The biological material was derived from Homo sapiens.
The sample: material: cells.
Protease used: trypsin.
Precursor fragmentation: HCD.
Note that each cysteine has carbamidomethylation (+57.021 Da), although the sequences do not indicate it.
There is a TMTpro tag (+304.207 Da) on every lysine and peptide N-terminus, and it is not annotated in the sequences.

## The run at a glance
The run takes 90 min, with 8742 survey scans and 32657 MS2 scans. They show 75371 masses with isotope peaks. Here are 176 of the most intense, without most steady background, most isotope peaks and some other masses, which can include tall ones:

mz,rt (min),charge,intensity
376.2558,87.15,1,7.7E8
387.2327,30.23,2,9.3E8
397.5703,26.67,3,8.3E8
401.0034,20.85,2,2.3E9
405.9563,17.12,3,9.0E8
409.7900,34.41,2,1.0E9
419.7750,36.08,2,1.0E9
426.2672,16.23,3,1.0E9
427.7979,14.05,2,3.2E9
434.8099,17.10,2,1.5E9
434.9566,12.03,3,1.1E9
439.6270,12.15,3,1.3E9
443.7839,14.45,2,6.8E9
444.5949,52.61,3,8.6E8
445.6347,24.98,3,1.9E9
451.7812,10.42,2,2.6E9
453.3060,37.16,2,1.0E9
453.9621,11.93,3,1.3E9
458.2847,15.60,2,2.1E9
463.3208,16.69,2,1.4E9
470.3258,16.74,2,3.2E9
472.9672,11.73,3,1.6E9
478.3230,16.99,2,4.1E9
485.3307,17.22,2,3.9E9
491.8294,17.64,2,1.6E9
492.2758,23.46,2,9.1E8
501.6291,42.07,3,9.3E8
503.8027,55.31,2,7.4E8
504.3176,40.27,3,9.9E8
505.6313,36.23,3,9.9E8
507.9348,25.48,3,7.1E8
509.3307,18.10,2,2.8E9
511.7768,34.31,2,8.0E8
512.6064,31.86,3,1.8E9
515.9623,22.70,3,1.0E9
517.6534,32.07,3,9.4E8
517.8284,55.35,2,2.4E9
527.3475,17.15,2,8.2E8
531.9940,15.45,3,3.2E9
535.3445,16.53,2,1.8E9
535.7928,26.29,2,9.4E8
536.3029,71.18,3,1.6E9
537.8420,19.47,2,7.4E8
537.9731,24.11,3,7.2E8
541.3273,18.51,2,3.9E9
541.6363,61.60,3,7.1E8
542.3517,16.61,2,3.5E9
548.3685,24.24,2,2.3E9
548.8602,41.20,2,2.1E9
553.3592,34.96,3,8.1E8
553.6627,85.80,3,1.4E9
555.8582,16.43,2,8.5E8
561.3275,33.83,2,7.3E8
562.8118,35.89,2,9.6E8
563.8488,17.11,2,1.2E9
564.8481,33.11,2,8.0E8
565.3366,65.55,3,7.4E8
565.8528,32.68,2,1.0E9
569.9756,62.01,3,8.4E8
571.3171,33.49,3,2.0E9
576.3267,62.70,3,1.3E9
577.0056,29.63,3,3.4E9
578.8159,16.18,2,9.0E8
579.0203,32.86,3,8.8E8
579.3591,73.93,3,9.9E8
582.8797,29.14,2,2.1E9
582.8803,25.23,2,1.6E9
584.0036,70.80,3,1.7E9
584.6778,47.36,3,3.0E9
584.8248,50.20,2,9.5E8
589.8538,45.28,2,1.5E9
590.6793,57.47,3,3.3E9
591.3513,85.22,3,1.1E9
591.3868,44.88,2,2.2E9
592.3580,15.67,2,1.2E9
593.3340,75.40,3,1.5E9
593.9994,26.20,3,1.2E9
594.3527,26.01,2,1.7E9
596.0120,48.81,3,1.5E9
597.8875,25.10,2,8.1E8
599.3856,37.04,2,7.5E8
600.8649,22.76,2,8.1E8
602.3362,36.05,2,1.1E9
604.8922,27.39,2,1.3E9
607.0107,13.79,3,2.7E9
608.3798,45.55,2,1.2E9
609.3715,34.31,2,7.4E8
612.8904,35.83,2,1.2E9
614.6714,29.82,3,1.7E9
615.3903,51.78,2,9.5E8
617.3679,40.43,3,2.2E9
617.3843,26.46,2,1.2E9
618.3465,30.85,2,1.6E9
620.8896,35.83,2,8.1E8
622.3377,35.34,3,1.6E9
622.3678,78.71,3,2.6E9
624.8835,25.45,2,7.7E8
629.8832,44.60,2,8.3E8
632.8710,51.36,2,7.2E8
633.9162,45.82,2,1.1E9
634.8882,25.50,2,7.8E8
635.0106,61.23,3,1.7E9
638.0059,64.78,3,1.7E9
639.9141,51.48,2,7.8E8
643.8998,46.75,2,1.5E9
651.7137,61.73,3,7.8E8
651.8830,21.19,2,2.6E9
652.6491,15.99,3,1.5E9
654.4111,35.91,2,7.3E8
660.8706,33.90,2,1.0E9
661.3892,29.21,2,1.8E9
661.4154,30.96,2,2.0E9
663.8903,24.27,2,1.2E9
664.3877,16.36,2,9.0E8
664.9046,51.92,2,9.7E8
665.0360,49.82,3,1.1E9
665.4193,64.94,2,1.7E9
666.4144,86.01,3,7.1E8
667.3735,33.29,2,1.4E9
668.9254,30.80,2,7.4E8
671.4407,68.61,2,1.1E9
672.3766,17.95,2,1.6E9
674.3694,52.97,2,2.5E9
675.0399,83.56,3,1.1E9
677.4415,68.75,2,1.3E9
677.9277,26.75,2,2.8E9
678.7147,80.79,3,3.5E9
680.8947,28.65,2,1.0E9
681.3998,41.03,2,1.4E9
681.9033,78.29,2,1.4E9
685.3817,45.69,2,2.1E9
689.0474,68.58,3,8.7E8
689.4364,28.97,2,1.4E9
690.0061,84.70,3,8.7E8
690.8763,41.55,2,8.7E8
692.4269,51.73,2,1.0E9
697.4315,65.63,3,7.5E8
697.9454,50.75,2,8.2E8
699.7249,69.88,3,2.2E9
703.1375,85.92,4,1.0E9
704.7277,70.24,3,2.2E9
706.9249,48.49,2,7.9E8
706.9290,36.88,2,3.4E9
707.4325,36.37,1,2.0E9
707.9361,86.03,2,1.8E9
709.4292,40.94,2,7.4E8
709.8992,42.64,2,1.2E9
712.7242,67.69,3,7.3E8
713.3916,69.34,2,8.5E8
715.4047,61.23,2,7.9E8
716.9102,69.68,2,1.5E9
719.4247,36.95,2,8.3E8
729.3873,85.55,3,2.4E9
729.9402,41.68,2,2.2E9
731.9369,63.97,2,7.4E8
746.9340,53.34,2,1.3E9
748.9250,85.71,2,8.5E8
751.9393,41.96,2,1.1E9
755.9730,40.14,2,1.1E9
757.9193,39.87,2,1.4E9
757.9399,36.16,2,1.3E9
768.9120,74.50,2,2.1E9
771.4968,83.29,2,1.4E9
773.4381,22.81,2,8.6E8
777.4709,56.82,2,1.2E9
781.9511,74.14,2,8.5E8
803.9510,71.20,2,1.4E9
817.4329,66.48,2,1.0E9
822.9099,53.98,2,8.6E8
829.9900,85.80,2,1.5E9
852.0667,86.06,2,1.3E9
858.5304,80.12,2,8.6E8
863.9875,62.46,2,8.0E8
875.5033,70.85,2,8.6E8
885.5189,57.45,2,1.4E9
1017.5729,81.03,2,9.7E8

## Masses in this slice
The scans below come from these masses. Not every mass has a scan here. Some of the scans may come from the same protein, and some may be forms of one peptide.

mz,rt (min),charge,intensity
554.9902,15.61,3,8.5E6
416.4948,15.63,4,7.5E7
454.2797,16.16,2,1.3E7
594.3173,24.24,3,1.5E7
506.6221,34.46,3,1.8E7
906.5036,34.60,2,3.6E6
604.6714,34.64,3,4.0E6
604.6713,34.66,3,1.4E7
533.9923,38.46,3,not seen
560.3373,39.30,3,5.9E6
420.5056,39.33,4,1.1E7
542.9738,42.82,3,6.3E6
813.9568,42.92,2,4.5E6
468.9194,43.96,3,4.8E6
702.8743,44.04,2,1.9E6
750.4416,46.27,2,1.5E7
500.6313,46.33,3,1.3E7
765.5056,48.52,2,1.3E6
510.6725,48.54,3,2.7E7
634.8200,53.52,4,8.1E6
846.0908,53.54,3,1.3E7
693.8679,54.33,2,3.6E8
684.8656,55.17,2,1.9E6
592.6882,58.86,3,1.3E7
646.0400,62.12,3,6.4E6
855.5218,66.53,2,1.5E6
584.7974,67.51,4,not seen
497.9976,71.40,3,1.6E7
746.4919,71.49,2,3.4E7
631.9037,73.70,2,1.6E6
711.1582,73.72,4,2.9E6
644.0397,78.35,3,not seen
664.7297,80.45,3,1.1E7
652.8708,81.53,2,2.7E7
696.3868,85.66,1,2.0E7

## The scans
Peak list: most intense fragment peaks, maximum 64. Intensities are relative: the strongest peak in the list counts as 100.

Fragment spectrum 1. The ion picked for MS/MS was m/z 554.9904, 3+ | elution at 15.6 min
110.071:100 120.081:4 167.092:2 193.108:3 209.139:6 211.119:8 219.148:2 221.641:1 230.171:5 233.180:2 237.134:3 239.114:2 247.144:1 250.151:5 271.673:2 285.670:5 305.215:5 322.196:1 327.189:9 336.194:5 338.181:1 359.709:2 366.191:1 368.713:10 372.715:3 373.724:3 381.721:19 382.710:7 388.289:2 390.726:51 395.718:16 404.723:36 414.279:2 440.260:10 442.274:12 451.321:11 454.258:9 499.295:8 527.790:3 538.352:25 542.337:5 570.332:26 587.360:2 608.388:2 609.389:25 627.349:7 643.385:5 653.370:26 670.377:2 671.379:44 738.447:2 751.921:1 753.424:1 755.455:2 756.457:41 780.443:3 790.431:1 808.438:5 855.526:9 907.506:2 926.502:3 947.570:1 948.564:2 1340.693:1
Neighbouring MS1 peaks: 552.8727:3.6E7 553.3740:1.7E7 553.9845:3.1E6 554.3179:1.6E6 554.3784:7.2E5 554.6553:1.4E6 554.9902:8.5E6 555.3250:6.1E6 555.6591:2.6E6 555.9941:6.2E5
Peptide candidates:
1. HGATHVFASK - almost certain, 99%
Protein: SWI/SNF-related matrix-associated actin-dependent regulator of chromatin subfamily A member 5 (SMARCA5, O60264) (or a close relative)
Annotated peaks: 110.071 [Imm-H]; 671.379 [b4]; 756.457 [y4]; 404.723 [b5++]; 653.370 [b4-H2O]; 570.332 [b3]; 538.352 [y2]; 609.389 [y3]; 395.718 [b5-H2O++]; 442.274 [b1]; 451.321 [y1]; 855.526 [y5]; 454.258 [b6++]; 327.189 [b4-H2O++]; 499.295 [b2]; 211.119 [internal TH-CO]; 209.139 [internal HV-CO]; 808.438 [b5]; 643.385 [a4]; 542.337 [a3]; 250.151 [b2++]; 305.215 [whole tag]; 336.194 [b4++]; 285.670 [b3++]; 120.081 [Imm-F]; 237.134 [internal HV]; 527.790 [b7++]; 780.443 [a5]; 239.114 [internal TH]; 414.279 [a1]; 219.148 [internal VF-CO]; 738.447 [y4-H2O]; 907.506 [b6]; 247.144 [internal VF]; 790.431 [b5-H2O]; 221.641 [b1++]; 338.181 [internal THV]

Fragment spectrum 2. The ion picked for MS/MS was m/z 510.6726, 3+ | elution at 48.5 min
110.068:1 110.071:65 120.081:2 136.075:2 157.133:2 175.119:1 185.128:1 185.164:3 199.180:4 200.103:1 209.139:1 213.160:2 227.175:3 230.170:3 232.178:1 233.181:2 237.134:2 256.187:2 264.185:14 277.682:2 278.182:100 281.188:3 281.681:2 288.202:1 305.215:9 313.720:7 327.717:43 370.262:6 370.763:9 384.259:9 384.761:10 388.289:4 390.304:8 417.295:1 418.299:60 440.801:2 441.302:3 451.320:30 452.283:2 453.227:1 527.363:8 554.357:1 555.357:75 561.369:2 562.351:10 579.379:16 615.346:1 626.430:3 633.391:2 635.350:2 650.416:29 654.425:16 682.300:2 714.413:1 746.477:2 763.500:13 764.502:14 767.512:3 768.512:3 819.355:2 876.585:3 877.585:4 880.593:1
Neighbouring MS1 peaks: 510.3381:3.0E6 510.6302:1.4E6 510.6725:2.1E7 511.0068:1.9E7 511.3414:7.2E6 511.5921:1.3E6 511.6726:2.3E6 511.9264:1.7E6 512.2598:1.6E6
Peptide candidates:
1. IHVILAQK - almost certain, 99%
Protein: Mini-chromosome maintenance complex-binding protein (MCMBP, Q9BTE3)
Annotated peaks: 278.182 [b2++]; 555.357 [b2]; 110.071 [Imm-H]; 418.299 [b1]; 327.717 [b3++]; 451.320 [y1]; 650.416 [y3]; 579.379 [y2]; 654.425 [b3]; 763.500 [y4]; 562.351 [y2-NH3]; 384.259 [b4++]; 305.215 [whole tag]; 390.304 [a1]; 527.363 [a2]; 199.180 [internal IL-CO]; 626.430 [a3]; 185.164 [internal VI-CO]; 876.585 [y5]; 767.512 [b4]; 227.175 [internal IL]; 561.369 [y2-H2O]; 281.681 [y2-NH3++]; 157.133 [internal LA-CO]; 213.160 [internal VI]; 633.391 [y3-NH3]; 746.477 [y4-NH3]; 237.134 [internal HV]; 440.801 [b5++]; 209.139 [internal HV-CO]; 185.128 [internal LA]; 200.103 [internal AQ]; 880.593 [b5]

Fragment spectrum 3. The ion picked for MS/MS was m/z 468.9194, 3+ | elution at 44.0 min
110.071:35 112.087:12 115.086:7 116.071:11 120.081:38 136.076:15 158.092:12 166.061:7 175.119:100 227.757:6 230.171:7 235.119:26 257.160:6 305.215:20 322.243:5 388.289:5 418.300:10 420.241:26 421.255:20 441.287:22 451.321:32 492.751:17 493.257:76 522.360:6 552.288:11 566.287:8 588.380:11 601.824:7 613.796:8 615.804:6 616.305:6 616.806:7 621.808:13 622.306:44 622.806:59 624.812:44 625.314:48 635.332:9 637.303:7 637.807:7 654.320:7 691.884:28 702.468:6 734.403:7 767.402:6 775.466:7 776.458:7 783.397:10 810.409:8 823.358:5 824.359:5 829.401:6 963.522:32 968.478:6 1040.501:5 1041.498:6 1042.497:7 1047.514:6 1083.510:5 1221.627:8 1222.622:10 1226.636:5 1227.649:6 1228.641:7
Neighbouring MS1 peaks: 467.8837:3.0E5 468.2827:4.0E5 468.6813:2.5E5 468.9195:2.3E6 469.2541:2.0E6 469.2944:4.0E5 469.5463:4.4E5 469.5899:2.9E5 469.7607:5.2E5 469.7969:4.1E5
Peptide candidates:
1. DGTGVVEFVR + a sodium ion in place of a proton (+21.982 Da) (site open) - highly likely, 90%
Protein: Serine/arginine-rich splicing factor 1 (SRSF1, Q07955)
Annotated peaks: 175.119 [y1]; 493.257 [y9++]; 120.081 [Imm-F]; 420.241 [b1]; 421.255 [y3]; 305.215 [whole tag]; 112.087 [Imm-R-NH3]; 158.092 [y1-NH3]; 635.332 [b4]; 810.409 [y7-NH3]; 734.403 [b5]; 654.320 [y5-NH3]; 257.160 [y2-NH3]; 968.478 [y9-NH3]

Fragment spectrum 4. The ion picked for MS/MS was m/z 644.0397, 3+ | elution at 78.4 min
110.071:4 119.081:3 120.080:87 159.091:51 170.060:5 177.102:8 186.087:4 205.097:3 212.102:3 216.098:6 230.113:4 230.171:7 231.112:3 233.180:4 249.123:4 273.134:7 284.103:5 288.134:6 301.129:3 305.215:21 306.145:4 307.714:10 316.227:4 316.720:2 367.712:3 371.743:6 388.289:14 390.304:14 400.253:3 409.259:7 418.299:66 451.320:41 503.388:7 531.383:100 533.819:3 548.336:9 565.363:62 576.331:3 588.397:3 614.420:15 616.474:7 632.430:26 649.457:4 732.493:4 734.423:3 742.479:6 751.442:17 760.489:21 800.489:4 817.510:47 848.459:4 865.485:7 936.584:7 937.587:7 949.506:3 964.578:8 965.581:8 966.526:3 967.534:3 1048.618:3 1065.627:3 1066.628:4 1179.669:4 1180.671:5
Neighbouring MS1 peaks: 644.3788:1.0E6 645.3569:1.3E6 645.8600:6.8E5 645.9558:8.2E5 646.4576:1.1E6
Peptide candidates:
1. LLTQGFTNWNK - almost certain, 99%
Protein: SWI/SNF-related matrix-associated actin-dependent regulator of chromatin subfamily A member 5 (SMARCA5, O60264)
Annotated peaks: 531.383 [b2]; 120.080 [Imm-F]; 418.299 [b1]; 565.363 [y2]; 159.091 [Imm-W]; 817.510 [b5]; 451.320 [y1]; 632.430 [b3]; 305.215 [whole tag]; 760.489 [b4]; 751.442 [y3]; 614.420 [b3-H2O]; 390.304 [a1]; 548.336 [y2-NH3]; 177.102 [internal GF-CO]; 965.581 [b6 isotope]; 964.578 [b6]; 503.388 [a2]; 273.134 [internal NW-CO]; 865.485 [y4]; 937.587 [a6 isotope]; 936.584 [a6]; 216.098 [internal TN]; 742.479 [b4-H2O]; 288.134 [internal GFT-H2O]; 1180.671 [b8 isotope]; 186.087 [internal QG]; 230.113 [internal TQ]; 732.493 [a4]; 848.459 [y4-NH3]; 249.123 [internal FT]; 1179.669 [b8]; 800.489 [b5-NH3]; 306.145 [internal GFT]; 231.112 [internal FT-H2O]; 212.102 [internal TQ-H2O]; 301.129 [internal NW]; 205.097 [internal GF]; 367.712 [y3-NH3++]; 949.506 [y5-NH3]; 734.423 [y3-NH3]; 967.534 [y5 isotope]; 966.526 [y5]; 1065.627 [b7]

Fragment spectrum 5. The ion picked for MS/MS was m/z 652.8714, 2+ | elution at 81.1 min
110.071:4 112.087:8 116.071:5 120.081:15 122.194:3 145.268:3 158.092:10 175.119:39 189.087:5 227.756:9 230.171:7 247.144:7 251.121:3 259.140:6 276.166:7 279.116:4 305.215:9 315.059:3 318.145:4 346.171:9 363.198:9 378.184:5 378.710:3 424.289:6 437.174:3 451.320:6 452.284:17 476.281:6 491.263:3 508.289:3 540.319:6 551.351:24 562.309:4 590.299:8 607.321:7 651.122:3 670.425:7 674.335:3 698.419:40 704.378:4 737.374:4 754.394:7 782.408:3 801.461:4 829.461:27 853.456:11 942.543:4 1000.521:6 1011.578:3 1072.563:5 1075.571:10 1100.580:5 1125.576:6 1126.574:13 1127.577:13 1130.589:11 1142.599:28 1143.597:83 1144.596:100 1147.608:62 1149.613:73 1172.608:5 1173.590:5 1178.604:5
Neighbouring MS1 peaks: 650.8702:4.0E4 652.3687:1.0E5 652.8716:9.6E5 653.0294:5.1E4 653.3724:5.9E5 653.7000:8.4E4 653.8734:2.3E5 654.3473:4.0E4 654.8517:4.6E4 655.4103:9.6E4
Peptide candidates:
1. FVFMLSTR - almost certain, 99%
Protein: SWI/SNF-related matrix-associated actin-dependent regulator of chromatin subfamily A member 5 (SMARCA5, O60264)
Annotated peaks: 698.419 [b3]; 175.119 [y1]; 829.461 [b4]; 551.351 [b2]; 452.284 [b1]; 120.081 [Imm-F]; 853.456 [y7]; 158.092 [y1-NH3]; 346.171 [y3-NH3]; 363.198 [y3]; 305.215 [whole tag]; 112.087 [Imm-R-NH3]; 590.299 [y5-NH3]; 276.166 [y2]; 754.394 [y6]; 607.321 [y5]; 670.425 [a3]; 259.140 [y2-NH3]; 424.289 [a1]; 476.281 [y4]; 378.184 [internal VFM]; 942.543 [b5]; 801.461 [a4]

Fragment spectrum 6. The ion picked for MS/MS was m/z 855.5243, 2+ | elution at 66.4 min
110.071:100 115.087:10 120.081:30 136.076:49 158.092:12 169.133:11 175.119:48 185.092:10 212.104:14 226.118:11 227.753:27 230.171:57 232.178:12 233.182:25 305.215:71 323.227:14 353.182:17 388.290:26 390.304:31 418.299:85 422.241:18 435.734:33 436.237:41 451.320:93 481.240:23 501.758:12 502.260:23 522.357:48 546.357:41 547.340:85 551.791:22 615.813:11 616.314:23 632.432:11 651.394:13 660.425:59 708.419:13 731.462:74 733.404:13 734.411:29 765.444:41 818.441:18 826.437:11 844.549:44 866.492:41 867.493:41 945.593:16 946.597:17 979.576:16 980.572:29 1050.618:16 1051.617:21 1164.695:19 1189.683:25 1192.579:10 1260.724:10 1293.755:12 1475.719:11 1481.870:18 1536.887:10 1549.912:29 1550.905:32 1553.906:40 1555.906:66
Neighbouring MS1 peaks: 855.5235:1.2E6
Peptide candidates:
1. LELALTGGEAK - highly likely, 90%
Protein: A-kinase anchor protein 1, mitochondrial (AKAP1, Q92667)
Annotated peaks: 451.320 [y1]; 418.299 [b1]; 547.340 [b2]; 731.462 [b4]; 305.215 [whole tag]; 660.425 [b3]; 522.357 [y2]; 844.549 [b5]; 867.493 [y6 isotope]; 866.492 [y6]; 765.444 [y5]; 390.304 [a1]; 946.597 [b6 isotope]; 979.576 [y7]; 1050.618 [y8]; 945.593 [b6]; 651.394 [y3]; 708.419 [y4]; 632.432 [a3]

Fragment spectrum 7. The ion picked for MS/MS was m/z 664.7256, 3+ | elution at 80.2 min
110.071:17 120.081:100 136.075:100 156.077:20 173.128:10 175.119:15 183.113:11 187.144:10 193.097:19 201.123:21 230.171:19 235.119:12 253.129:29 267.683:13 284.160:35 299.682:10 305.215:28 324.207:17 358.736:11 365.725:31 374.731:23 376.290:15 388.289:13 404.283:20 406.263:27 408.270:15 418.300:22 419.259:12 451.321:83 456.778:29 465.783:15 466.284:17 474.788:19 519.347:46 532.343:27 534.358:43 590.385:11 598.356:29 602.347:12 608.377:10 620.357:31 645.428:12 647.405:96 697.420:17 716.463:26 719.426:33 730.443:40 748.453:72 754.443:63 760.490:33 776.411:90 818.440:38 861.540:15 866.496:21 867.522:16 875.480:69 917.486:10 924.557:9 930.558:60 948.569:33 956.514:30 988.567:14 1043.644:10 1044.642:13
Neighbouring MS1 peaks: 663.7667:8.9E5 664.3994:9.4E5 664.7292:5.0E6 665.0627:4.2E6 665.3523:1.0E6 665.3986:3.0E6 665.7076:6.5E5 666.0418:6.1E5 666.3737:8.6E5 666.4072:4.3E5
Peptide candidates:
1. TLQTISLLGYM(ox)K - almost certain, 99%
Protein: SWI/SNF-related matrix-associated actin-dependent regulator of chromatin subfamily A member 5 (SMARCA5, O60264)
Annotated peaks: 136.075 [Imm-Y]; 647.405 [b3]; 451.321 [y1]; 748.453 [b4]; 754.443 [y4-CH4SO]; 930.558 [b6-H2O]; 519.347 [b2]; 534.358 [y2-CH4SO]; 730.443 [b4-H2O]; 818.440 [y4]; 948.569 [b6]; 598.356 [y2]; 305.215 [whole tag]; 406.263 [b1]; 697.420 [y3-CH4SO]; 867.522 [y5-CH4SO]; 861.540 [b5]; 267.683 [y2-CH4SO++]; 1044.642 [b7-H2O isotope]; 1043.644 [b7-H2O]; 299.682 [y2++]

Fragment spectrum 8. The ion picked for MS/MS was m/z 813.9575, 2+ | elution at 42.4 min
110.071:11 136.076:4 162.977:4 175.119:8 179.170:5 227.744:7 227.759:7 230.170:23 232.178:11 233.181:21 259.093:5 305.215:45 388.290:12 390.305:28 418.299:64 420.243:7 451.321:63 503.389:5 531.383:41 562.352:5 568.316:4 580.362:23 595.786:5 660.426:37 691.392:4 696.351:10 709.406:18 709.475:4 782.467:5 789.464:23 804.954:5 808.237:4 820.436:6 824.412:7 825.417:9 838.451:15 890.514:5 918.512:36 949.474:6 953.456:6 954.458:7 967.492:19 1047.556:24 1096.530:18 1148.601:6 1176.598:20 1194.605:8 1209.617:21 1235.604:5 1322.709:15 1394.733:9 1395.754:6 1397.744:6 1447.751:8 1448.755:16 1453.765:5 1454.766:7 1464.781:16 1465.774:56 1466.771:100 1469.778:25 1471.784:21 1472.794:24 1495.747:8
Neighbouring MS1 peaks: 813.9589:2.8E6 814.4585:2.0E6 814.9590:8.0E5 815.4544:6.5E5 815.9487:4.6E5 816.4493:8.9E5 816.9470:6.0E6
Peptide candidates:
1. LIEEEEEK - highly likely, 90%
2. LLEEEEEK - less likely, 5%
These differ only by I and L, which have the same mass.
Protein: Nucleolar protein 10 (NOL10, Q9BSC4) (or a close relative)
Annotated peaks (best match): 418.299 [b1]; 451.321 [y1]; 305.215 [whole tag]; 531.383 [b2]; 660.426 [b3]; 918.512 [b5]; 390.305 [a1]; 1047.556 [b6]; 580.362 [y2]; 789.464 [b4]; 1209.617 [y7]; 1176.598 [b7]; 967.492 [y5]; 1096.530 [y6]; 709.406 [y3]; 838.451 [y4]; 820.436 [y4-H2O]; 949.474 [y5-H2O]; 1148.601 [a7]; 562.352 [y2-H2O]; 259.093 [internal EE]; 804.954 [precursor-H2O++]; 503.389 [a2]; 890.514 [a5]; 691.392 [y3-H2O]

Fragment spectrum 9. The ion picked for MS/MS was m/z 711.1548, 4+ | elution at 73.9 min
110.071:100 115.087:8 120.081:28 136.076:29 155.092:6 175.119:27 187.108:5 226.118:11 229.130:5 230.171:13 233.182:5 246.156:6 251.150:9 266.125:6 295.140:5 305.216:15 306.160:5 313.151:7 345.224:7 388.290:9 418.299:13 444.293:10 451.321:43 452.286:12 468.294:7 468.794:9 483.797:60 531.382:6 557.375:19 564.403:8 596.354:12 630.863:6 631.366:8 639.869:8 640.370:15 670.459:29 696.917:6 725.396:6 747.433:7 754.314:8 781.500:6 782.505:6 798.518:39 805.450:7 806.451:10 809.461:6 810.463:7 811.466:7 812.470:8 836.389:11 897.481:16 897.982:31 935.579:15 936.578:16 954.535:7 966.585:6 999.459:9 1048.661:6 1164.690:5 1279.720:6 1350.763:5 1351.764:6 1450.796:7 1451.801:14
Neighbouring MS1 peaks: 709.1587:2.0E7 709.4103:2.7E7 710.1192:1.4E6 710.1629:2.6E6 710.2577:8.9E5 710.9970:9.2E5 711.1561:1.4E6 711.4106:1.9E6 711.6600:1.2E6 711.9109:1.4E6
Peptide candidates:
1. KNDPQSITADDLHQLLVVAR - almost certain, 99%
Protein: Mini-chromosome maintenance complex-binding protein (MCMBP, Q9BTE3)
Annotated peaks: 110.071 [Imm-H]; 483.797 [b3++]; 798.518 [y7]; 897.982 [b11++ isotope]; 670.459 [y6]; 175.119 [y1]; 557.375 [y5]; 936.578 [y8 isotope]; 897.481 [b11++]; 935.579 [y8]; 305.216 [whole tag]; 596.354 [b5++]; 226.118 [internal PQ]; 444.293 [y4]; 251.150 [internal LH]; 631.366 [b6-H2O++ isotope]; 639.869 [b6++]; 345.224 [y3]; 468.294 [y8++]; 1450.796 [y13]; 313.151 [internal PQS]; 966.585 [b3]; 782.505 [y7-NH3 isotope]; 781.500 [y7-NH3]; 1048.661 [y9]; 266.125 [internal HQ]; 246.156 [y2]; 630.863 [b6-H2O++]; 295.140 [internal PQS-H2O]; 229.130 [y2-NH3]

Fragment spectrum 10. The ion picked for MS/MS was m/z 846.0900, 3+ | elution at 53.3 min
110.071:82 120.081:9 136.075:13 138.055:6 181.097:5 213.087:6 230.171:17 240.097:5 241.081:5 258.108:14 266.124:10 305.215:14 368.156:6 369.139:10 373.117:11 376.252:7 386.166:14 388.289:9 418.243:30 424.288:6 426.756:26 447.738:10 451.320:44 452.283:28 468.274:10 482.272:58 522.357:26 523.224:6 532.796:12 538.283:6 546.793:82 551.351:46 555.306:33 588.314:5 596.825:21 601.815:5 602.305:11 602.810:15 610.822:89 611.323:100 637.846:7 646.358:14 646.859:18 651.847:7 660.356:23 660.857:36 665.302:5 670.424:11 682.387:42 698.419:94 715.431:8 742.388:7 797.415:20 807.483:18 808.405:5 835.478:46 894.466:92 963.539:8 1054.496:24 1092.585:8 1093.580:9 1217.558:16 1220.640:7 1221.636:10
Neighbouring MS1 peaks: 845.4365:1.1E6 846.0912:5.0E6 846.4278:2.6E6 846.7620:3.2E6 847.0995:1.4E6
Peptide candidates:
1. FVFHQEQVYCPDCAK - almost certain, 99%
Protein: Isoform 1 of Four and a half LIM domains protein 1 (FHL1, Q13642-1) (or a close relative)
Annotated peaks: 611.323 [b7++ isotope]; 698.419 [b3]; 894.466 [y5]; 610.822 [b7++]; 110.071 [Imm-H]; 546.793 [b6++]; 482.272 [b5++]; 551.351 [b2]; 835.478 [b4]; 451.320 [y1]; 682.387 [y3]; 660.857 [b8++ isotope]; 418.243 [b4++]; 452.283 [b1]; 522.357 [y2]; 1054.496 [y6]; 660.356 [b8++]; 797.415 [y4]; 807.483 [a4]; 1217.558 [y7]; 602.810 [b7-NH3++ isotope]; 386.166 [internal QEQ]; 258.108 [internal QE]; 305.215 [whole tag]; 136.075 [Imm-Y]; 670.424 [a3]; 602.305 [b7-NH3++]; 373.117 [internal CPD]; 1221.636 [b7 isotope]; 266.124 [internal HQ]; 447.738 [y5++]; 120.081 [Imm-F]; 1093.580 [b6 isotope]; 1092.585 [b6]; 963.539 [b5]; 1220.640 [b7]; 651.847 [b8-NH3++]; 424.288 [a1]; 213.087 [internal PD]; 523.224 [internal HQEQ]; 368.156 [internal QEQ-H2O]; 538.283 [b6-NH3++]; 601.815 [b7-H2O++]; 240.097 [internal QE-H2O]

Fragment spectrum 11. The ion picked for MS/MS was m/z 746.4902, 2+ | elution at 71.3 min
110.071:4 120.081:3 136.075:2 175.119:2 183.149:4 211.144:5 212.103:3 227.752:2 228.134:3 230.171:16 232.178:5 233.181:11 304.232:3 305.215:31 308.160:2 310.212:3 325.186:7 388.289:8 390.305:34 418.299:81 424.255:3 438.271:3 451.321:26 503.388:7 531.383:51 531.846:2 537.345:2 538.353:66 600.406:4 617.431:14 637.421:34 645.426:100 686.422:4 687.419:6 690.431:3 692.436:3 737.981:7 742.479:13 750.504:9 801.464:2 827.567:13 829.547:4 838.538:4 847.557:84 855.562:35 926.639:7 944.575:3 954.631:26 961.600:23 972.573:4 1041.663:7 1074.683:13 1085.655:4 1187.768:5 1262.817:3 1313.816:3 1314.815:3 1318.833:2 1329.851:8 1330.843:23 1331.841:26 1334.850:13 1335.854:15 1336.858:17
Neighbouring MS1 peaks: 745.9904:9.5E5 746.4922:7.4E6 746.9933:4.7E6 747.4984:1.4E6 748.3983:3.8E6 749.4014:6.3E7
Peptide candidates:
1. LLNPLVSK - highly likely, 90%
2. ILNPLVSK - less likely, 5%
These differ only by I and L, which have the same mass.
Protein: Nucleolar protein 10 (NOL10, Q9BSC4) (or a close relative)
Annotated peaks (best match): 645.426 [b3]; 847.557 [y5]; 418.299 [b1]; 538.353 [y2]; 531.383 [b2]; 855.562 [b5]; 637.421 [y3]; 390.305 [a1]; 305.215 [whole tag]; 451.321 [y1]; 954.631 [b6]; 961.600 [y6]; 617.431 [a3]; 827.567 [a5]; 1074.683 [y7]; 742.479 [b4]; 750.504 [y4]; 325.186 [internal LNP]; 737.981 [precursor-NH3++]; 1041.663 [b7]; 926.639 [a6]; 503.388 [a2]; 211.144 [internal PL]; 183.149 [internal PL-CO]; 829.547 [y5-H2O]; 838.538 [b5-NH3]; 944.575 [y6-NH3]; 424.255 [internal NPLV]; 310.212 [internal PLV]; 228.134 [internal LN]; 212.103 [internal NP]; 438.271 [internal LNPL]

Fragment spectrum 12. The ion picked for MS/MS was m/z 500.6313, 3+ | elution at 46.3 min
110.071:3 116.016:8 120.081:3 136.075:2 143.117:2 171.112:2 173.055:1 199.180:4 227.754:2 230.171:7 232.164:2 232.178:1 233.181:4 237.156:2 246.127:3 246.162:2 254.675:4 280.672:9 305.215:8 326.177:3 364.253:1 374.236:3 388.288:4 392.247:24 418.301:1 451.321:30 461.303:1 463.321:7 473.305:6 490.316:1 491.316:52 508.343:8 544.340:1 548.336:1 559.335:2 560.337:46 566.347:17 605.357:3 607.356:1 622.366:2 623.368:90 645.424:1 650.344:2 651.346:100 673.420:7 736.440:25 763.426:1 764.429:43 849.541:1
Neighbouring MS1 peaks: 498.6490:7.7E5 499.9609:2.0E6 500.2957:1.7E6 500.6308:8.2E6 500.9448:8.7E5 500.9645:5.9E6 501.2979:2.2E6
Peptide candidates:
1. SVCLIGDK - almost certain, 99%
Protein: SWI/SNF-related matrix-associated actin-dependent regulator of chromatin subfamily A member 5 (SMARCA5, O60264)
Annotated peaks: 651.346 [b3]; 623.368 [y3]; 491.316 [b2]; 764.429 [b4]; 451.321 [y1]; 736.440 [a4]; 392.247 [b1]; 566.347 [y2]; 305.215 [whole tag]; 463.321 [a2]; 473.305 [b2-H2O]; 605.357 [y3-H2O]; 171.112 [internal IG]; 143.117 [internal IG-CO]; 849.541 [y5]; 548.336 [y2-H2O]; 364.253 [a1]; 173.055 [internal GD]

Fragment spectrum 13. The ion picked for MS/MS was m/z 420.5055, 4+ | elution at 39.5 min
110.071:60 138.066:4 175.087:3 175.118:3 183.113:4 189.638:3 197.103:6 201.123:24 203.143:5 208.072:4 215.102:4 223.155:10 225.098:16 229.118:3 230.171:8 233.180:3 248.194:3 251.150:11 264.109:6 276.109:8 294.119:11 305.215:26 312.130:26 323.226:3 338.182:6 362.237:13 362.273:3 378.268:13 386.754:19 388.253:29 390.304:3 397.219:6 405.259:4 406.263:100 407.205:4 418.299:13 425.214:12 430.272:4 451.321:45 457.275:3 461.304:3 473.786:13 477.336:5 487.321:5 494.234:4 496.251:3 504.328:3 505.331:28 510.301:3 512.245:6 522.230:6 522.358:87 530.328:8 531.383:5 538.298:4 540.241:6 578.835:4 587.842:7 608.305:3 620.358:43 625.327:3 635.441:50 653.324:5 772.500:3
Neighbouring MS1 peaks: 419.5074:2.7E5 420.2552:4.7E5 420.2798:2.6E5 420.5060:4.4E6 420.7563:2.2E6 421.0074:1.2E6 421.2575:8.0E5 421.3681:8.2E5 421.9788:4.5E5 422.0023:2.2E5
Peptide candidates:
1. TVDLSSHLAK - almost certain, 99%
Protein: Dolichyl-diphosphooligosaccharide--protein glycosyltransferase subunit 1 (RPN1, P04843)
Annotated peaks: 406.263 [b1]; 522.358 [y2]; 110.071 [Imm-H]; 635.441 [y3]; 451.321 [y1]; 620.358 [b3]; 505.331 [b2]; 305.215 [whole tag]; 312.130 [internal SSH]; 201.123 [internal LS]; 386.754 [y4++]; 225.098 [internal SH]; 378.268 [a1]; 473.786 [y6++]; 425.214 [internal LSSH]; 251.150 [internal HL]; 294.119 [internal SSH-H2O]; 223.155 [internal HL-CO]; 530.328 [y7++]; 587.842 [y8++]; 338.182 [internal SHL]; 197.103 [internal SH-CO]; 477.336 [a2]; 487.321 [b2-H2O]; 430.272 [y5++]; 183.113 [internal LS-H2O]; 215.102 [internal VD]; 578.835 [y8-H2O++]; 229.118 [internal DL]; 772.500 [y4]

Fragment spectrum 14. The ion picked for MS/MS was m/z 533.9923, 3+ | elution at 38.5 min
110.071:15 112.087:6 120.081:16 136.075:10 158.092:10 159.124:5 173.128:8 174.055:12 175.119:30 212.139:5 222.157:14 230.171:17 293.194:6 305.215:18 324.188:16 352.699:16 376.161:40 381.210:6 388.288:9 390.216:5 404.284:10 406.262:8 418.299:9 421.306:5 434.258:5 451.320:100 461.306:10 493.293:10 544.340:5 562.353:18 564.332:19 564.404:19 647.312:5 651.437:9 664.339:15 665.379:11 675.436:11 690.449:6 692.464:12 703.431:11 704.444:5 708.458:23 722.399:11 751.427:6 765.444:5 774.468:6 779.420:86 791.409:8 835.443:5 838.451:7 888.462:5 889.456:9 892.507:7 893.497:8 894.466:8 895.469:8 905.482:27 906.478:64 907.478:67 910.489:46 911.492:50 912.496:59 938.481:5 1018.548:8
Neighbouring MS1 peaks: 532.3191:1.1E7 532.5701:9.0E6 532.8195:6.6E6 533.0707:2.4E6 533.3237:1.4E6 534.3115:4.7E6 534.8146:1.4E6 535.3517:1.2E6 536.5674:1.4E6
Peptide candidates:
1. TSATGGLGSIK - almost certain, 99%
Protein: Neurofibromin (NF1, P21359)
Annotated peaks: 451.320 [y1]; 779.420 [b6]; 708.458 [y4]; 564.404 [y2]; 564.332 [b3]; 305.215 [whole tag]; 722.399 [b5]; 665.379 [b4]; 493.293 [b2]; 651.437 [y3]; 406.262 [b1]; 1018.548 [b9-H2O]; 892.507 [b7]; 751.427 [a6]; 690.449 [y4-H2O]

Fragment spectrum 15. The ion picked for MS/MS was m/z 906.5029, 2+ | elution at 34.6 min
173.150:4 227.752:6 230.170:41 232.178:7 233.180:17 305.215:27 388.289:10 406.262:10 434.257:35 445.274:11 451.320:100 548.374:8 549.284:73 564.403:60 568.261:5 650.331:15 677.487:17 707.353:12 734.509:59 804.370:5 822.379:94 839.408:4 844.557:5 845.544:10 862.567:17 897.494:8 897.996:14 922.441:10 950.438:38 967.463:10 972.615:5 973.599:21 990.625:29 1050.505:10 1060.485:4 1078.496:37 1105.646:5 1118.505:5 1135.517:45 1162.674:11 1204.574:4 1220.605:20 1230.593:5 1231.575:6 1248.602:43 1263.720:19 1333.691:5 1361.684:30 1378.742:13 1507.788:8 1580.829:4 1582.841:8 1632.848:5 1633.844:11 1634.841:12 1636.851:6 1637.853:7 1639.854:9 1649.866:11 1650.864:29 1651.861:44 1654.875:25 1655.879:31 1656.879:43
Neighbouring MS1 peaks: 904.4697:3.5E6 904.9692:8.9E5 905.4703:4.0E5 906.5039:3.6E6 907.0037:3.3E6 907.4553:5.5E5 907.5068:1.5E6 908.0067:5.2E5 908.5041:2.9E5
Peptide candidates:
1. EDTGDQQGLLK - almost certain, 99%
Protein: Chromatin assembly factor 1 subunit A (CHAF1A, Q13111)
Annotated peaks: 451.320 [y1]; 822.379 [b5]; 549.284 [b2]; 564.403 [y2]; 734.509 [y4]; 1135.517 [b8]; 1248.602 [b9]; 950.438 [b6]; 1078.496 [b7]; 434.257 [b1]; 1361.684 [b10]; 990.625 [y6]; 305.215 [whole tag]; 973.599 [y6-NH3]; 1220.605 [a9]; 1263.720 [y9]; 677.487 [y3]; 862.567 [y5]; 650.331 [b3]; 897.996 [precursor-NH3++]; 1378.742 [y10]; 707.353 [b4]; 1162.674 [y8]; 1050.505 [a7]; 922.441 [a6]; 406.262 [a1]; 845.544 [y5-NH3]; 897.494 [precursor-H2O++]; 1231.575 [b9-NH3]; 1230.593 [b9-H2O]; 1105.646 [y7]; 804.370 [b5-H2O]; 1333.691 [a10]; 1060.485 [b7-H2O]

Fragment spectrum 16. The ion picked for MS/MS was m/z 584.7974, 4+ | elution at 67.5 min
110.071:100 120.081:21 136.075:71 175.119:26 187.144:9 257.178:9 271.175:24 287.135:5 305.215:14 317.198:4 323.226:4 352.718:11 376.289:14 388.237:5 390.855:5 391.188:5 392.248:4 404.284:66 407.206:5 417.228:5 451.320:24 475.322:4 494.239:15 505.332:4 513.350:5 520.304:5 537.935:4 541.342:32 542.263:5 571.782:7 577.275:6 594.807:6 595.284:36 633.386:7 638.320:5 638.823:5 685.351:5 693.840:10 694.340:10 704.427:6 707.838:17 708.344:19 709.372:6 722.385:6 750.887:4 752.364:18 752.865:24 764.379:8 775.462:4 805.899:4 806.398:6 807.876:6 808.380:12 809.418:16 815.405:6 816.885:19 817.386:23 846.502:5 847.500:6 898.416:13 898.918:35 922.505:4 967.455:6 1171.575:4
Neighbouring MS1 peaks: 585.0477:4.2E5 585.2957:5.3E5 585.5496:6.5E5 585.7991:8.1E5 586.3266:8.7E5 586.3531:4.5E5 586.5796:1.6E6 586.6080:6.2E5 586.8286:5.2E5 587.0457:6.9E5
Peptide candidates: no confident match

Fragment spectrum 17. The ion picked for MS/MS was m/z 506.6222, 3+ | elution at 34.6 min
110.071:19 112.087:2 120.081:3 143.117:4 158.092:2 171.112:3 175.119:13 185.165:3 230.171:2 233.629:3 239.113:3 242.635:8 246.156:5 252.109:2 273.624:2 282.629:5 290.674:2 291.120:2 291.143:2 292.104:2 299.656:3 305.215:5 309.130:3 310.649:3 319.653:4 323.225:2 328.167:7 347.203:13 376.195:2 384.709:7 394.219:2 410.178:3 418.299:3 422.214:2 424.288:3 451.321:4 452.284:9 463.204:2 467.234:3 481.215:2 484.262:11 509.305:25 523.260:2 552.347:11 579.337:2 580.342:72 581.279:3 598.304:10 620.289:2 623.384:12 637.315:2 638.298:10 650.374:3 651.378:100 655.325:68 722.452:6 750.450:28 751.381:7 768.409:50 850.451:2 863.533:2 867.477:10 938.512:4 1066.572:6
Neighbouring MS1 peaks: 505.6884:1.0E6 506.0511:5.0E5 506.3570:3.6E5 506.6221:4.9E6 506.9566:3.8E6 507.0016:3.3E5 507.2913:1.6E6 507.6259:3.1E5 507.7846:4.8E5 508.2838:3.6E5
Peptide candidates:
1. FGAAVLGNHTAR - almost certain, 99%
Protein: FK506-binding protein 15 (FKBP15, Q5T1M5)
Annotated peaks: 651.378 [b4]; 580.342 [b3]; 655.325 [y6]; 768.409 [y7]; 750.450 [b5]; 509.305 [b2]; 110.071 [Imm-H]; 175.119 [y1]; 347.203 [y3]; 623.384 [a4]; 552.347 [a3]; 484.262 [y4]; 638.298 [y6-NH3]; 598.304 [y5]; 867.477 [y8]; 452.284 [b1]; 242.635 [y4++]; 384.709 [y7++]; 751.381 [y7-NH3]; 328.167 [y6++]; 722.452 [a5]; 1066.572 [y11]; 305.215 [whole tag]; 246.156 [y2]; 938.512 [y9]; 319.653 [y6-NH3++]; 143.117 [internal AV-CO]; 581.279 [y5-NH3]; 120.081 [Imm-F]; 309.130 [internal GNH]; 239.113 [internal HT]; 233.629 [y4-H2O++]; 467.234 [y4-NH3]; 299.656 [y5++]; 171.112 [internal AV]; 424.288 [a1]; 410.178 [internal GNHT]; 252.109 [internal NH]; 637.315 [y6-H2O]; 376.195 [y7-NH3++]; 422.214 [internal LGNH]; 863.533 [b6]; 158.092 [y1-NH3]; 291.143 [y5-NH3++]; 112.087 [Imm-R-NH3]; 850.451 [y8-NH3]

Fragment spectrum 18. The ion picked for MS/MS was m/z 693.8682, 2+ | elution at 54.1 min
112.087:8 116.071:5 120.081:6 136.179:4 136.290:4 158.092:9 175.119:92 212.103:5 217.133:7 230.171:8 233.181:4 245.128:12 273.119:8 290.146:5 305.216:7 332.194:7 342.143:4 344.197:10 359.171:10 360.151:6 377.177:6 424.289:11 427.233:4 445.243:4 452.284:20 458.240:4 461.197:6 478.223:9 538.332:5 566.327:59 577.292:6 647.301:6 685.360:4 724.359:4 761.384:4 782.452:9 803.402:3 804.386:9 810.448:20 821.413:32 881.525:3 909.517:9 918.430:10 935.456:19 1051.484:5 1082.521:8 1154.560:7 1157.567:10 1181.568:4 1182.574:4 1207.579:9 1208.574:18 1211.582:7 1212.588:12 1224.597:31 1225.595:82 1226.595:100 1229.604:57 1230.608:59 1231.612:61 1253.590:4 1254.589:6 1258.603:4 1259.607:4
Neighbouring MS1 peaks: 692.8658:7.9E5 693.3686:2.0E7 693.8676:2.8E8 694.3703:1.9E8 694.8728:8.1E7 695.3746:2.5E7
Peptide candidates:
1. FNPFVTSDR - almost certain, 99%
Protein: Ribosomal protein uL24-like (RPL26L1, Q9UNX3) (or a close relative)
Annotated peaks: 175.119 [y1]; 566.327 [b2]; 821.413 [y7]; 810.448 [b4]; 452.284 [b1]; 935.456 [y8]; 424.289 [a1]; 918.430 [y8-NH3]; 344.197 [internal PFV]; 359.171 [y3-H2O]; 158.092 [y1-NH3]; 804.386 [y7-NH3]; 478.223 [y4]; 909.517 [b5]; 782.452 [a4]; 112.087 [Imm-R-NH3]; 273.119 [y2-NH3]; 305.216 [whole tag]; 577.292 [y5]; 461.197 [y4-NH3]; 377.177 [y3]; 120.081 [Imm-F]; 647.301 [internal PFVTSD]; 360.151 [y3-NH3]; 538.332 [a2]; 290.146 [y2]; 685.360 [precursor-NH3++]; 458.240 [internal NPFV]; 445.243 [internal PFVT]; 724.359 [y6]; 803.402 [y7-H2O]; 881.525 [a5]

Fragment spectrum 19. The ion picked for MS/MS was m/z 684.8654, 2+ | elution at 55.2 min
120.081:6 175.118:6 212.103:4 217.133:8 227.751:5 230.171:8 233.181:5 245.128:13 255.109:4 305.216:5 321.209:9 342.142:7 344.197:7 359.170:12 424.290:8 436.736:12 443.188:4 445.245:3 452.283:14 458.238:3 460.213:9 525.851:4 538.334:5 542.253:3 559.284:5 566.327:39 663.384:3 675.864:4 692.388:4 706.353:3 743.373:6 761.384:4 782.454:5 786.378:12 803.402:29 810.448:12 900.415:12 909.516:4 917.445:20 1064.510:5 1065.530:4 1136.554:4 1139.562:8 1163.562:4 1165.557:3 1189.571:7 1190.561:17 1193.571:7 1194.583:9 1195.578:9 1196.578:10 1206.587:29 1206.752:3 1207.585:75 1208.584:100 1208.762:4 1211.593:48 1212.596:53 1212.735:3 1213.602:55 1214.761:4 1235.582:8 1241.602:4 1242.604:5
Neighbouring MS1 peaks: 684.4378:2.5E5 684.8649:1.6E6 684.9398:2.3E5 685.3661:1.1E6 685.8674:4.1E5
Compared with scan 18, this peptide measures about 18.01 Da lighter. Recurring here: that scan's b1, b2, b4, b5 and y1. Shifted by that mass: scan 18's y3 to 359.170, y4 to 460.213, y5 to 559.284, y6 to 706.353, y7 to 803.402.
Peptide candidates:
1. FNPFVTSD(-h2o)R - more likely than not, 80%
2. FNPFVTS(-h2o)DR - less likely, 10%
The site of the modification is ambiguous.
Protein: Ribosomal protein uL24-like (RPL26L1, Q9UNX3) (or a close relative)
Annotated peaks (best match): 566.327 [b2]; 803.402 [y7]; 917.445 [y8]; 452.283 [b1]; 900.415 [y8-NH3]; 359.170 [y3]; 810.448 [b4]; 786.378 [y7-NH3]; 460.213 [y4]; 424.290 [a1]; 342.142 [y3-NH3]; 344.197 [internal PFV]; 120.081 [Imm-F]; 175.118 [y1]; 305.216 [whole tag]; 559.284 [y5]; 538.334 [a2]; 782.454 [a4]; 443.188 [y4-NH3]; 909.516 [b5]; 255.109 [y2-NH3]; 675.864 [precursor-H2O++]; 458.238 [internal NPFV]; 542.253 [y5-NH3]; 445.245 [internal PFVT]; 663.384 [b3]; 706.353 [y6]

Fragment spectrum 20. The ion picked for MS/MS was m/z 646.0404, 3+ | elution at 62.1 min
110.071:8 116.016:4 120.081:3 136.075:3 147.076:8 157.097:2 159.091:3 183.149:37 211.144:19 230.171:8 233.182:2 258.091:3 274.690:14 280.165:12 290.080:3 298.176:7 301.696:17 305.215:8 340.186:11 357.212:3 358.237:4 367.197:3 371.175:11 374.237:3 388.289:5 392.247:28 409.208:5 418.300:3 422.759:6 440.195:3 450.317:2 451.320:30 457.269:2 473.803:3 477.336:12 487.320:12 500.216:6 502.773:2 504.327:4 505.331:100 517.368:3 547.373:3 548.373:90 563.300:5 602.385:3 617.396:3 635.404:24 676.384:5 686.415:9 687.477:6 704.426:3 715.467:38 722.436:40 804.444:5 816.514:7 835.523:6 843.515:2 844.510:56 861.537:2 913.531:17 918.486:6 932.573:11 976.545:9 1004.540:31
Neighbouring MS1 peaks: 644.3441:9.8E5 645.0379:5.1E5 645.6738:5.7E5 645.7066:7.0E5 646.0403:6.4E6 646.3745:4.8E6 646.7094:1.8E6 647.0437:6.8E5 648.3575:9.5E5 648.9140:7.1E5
Peptide candidates:
1. SIPLECPLSSPK - almost certain, 99%
Protein: A-kinase anchor protein 1, mitochondrial (AKAP1, Q92667)
Annotated peaks: 505.331 [b2]; 548.373 [y2]; 844.510 [b5]; 722.436 [y4]; 715.467 [b4]; 183.149 [internal IP-CO]; 1004.540 [b6]; 451.320 [y1]; 392.247 [b1]; 635.404 [y3]; 211.144 [internal IP]; 274.690 [y2++]; 477.336 [a2]; 487.320 [b2-H2O]; 280.165 [internal PLS-H2O]; 340.186 [internal PLE]; 371.175 [internal CPL]; 932.573 [y6]; 976.545 [a6]; 305.215 [whole tag]; 298.176 [internal PLS]; 816.514 [a5]; 687.477 [a4]; 835.523 [y5]; 500.216 [internal PLEC]; 704.426 [y4-H2O]; 290.080 [internal EC]; 617.396 [y3-H2O]; 258.091 [internal CP]; 602.385 [b3]

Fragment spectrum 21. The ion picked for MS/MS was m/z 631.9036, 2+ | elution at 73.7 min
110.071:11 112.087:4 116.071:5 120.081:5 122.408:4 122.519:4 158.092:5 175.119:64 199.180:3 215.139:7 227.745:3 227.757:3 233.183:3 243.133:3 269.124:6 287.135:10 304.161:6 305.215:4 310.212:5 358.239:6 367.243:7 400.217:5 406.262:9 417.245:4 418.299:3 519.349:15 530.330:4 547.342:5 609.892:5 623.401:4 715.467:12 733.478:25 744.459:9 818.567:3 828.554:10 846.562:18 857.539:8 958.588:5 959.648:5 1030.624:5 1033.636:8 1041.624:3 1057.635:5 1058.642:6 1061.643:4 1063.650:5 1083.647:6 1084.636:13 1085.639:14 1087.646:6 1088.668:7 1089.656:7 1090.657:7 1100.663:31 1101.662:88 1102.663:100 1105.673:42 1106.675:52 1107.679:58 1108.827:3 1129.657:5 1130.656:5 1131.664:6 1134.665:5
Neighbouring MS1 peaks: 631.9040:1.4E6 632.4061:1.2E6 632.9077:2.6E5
Peptide candidates:
1. TLITLIER - almost certain, 99%
Protein: SWI/SNF-related matrix-associated actin-dependent regulator of chromatin subfamily A member 5 (SMARCA5, O60264)
Annotated peaks: 175.119 [y1]; 733.478 [b4]; 846.562 [b5]; 519.349 [b2]; 715.467 [b4-H2O]; 287.135 [y2-NH3]; 828.554 [b5-H2O]; 406.262 [b1]; 744.459 [y6]; 857.539 [y7]; 304.161 [y2]; 158.092 [y1-NH3]; 400.217 [y3-NH3]; 959.648 [b6]; 305.215 [whole tag]; 530.330 [y4]; 417.245 [y3]; 112.087 [Imm-R-NH3]; 818.567 [a5]

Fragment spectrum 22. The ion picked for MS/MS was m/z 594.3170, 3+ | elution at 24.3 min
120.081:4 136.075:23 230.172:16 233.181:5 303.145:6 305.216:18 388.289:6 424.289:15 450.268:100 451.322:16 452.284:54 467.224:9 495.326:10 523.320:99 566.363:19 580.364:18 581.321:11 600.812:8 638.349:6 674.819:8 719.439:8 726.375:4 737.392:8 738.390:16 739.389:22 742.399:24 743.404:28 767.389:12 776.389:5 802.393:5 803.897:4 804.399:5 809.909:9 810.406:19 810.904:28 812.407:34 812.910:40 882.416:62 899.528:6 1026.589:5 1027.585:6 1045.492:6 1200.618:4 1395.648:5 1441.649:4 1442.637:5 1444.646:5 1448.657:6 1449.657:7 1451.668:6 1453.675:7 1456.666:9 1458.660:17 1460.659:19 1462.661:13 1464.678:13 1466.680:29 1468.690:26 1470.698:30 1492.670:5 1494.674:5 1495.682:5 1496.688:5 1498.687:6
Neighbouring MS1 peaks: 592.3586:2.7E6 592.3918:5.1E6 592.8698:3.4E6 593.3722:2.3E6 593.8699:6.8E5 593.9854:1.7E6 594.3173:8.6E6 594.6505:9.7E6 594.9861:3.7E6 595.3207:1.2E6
Peptide candidates:
1. FEGEDYREK - almost certain, 99%
Protein: SWI/SNF-related matrix-associated actin-dependent regulator of chromatin subfamily A member 5 (SMARCA5, O60264) (or a close relative)
Annotated peaks: 450.268 [y4++]; 882.416 [b5]; 452.284 [b1]; 136.075 [Imm-Y]; 580.364 [y2]; 305.216 [whole tag]; 451.322 [y1]; 424.289 [a1]; 767.389 [b4]; 581.321 [b2]; 719.439 [y3-NH3]; 600.812 [y7++]; 638.349 [b3]; 1045.492 [b6]; 899.528 [y4]; 120.081 [Imm-F]; 1200.618 [y7]

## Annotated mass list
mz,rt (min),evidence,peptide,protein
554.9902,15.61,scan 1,HGATHVFASK,SMARCA5 (or a close relative)
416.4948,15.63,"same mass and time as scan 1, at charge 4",HGATHVFASK,SMARCA5 (or a close relative)
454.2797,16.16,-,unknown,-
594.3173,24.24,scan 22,FEGEDYREK,SMARCA5 (or a close relative)
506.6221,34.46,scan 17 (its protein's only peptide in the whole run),FGAAVLGNHTAR,FKBP15 (rests on one peptide)
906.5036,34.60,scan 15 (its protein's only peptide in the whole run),EDTGDQQGLLK,CHAF1A (rests on one peptide)
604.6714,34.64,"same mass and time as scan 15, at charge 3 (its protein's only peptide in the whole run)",EDTGDQQGLLK,CHAF1A (rests on one peptide)
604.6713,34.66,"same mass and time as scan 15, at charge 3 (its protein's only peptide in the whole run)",EDTGDQQGLLK,CHAF1A (rests on one peptide)
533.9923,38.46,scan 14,TSATGGLGSIK,NF1
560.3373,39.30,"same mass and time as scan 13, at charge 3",TVDLSSHLAK,RPN1
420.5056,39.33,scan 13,TVDLSSHLAK,RPN1
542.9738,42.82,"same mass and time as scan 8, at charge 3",LIEEEEEK,NOL10 (or a close relative)
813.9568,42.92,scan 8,LIEEEEEK,NOL10 (or a close relative)
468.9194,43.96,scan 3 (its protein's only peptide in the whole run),DGTGVVEFVR with a sodium ion in place of a proton (+21.982 Da); the site is not settled,SRSF1 (rests on one peptide)
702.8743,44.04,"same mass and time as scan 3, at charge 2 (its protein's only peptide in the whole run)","DGTGVVEFVR, carrying a sodium ion in place of a proton (+21.982 Da) at an undetermined site",SRSF1 (rests on one peptide)
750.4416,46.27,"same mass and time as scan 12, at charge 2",SVCLIGDK,SMARCA5
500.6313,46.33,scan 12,SVCLIGDK,SMARCA5
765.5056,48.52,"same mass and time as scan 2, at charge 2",IHVILAQK,MCMBP
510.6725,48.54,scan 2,IHVILAQK,MCMBP
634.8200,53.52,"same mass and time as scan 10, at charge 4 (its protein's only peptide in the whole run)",FVFHQEQVYCPDCAK,FHL1 (or a close relative) (rests on one peptide)
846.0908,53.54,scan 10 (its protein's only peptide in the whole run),FVFHQEQVYCPDCAK,FHL1 (or a close relative) (rests on one peptide)
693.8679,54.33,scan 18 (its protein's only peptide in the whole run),FNPFVTSDR,RPL26L1 (or a close relative) (rests on one peptide)
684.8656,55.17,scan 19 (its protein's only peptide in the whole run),FNPFVTSD(-h2o)R (site uncertain),RPL26L1 (or a close relative) (rests on one peptide)
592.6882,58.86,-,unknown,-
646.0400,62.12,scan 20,SIPLECPLSSPK,AKAP1
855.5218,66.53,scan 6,LELALTGGEAK,AKAP1
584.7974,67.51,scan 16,unknown,-
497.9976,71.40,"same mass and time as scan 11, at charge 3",LLNPLVSK,NOL10 (or a close relative)
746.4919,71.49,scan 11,LLNPLVSK,NOL10 (or a close relative)
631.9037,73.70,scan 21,TLITLIER,SMARCA5
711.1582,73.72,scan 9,KNDPQSITADDLHQLLVVAR,MCMBP
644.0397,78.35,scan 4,LLTQGFTNWNK,SMARCA5
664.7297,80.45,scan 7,TLQTISLLGYM(ox)K,SMARCA5
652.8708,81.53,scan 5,FVFMLSTR,SMARCA5
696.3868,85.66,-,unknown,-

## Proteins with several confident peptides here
- Scans 1, 4, 5, 7, 12, 21 and 22: 7 peptides of SWI/SNF-related matrix-associated actin-dependent regulator of chromatin subfamily A member 5 (SMARCA5, O60264). These scans cover residues 212-223, 257-264, 553-560, 656-665, 714-722, 837-847 and 1003-1010 of its 1052 residues. 2 of the peptides could also come from a close relative.
- Scans 2 and 9: 2 peptides of Mini-chromosome maintenance complex-binding protein (MCMBP, Q9BTE3). These scans cover residues 307-314 and 582-601 of its 642 residues.
- Scans 6 and 20: 2 peptides of A-kinase anchor protein 1, mitochondrial (AKAP1, Q92667). These scans cover residues 131-153 of its 903 residues.
- Scans 8 and 11: 2 peptides of Nucleolar protein 10 (NOL10, Q9BSC4). These scans cover residues 457-464 and 505-512 of its 688 residues. Each could also come from a close relative.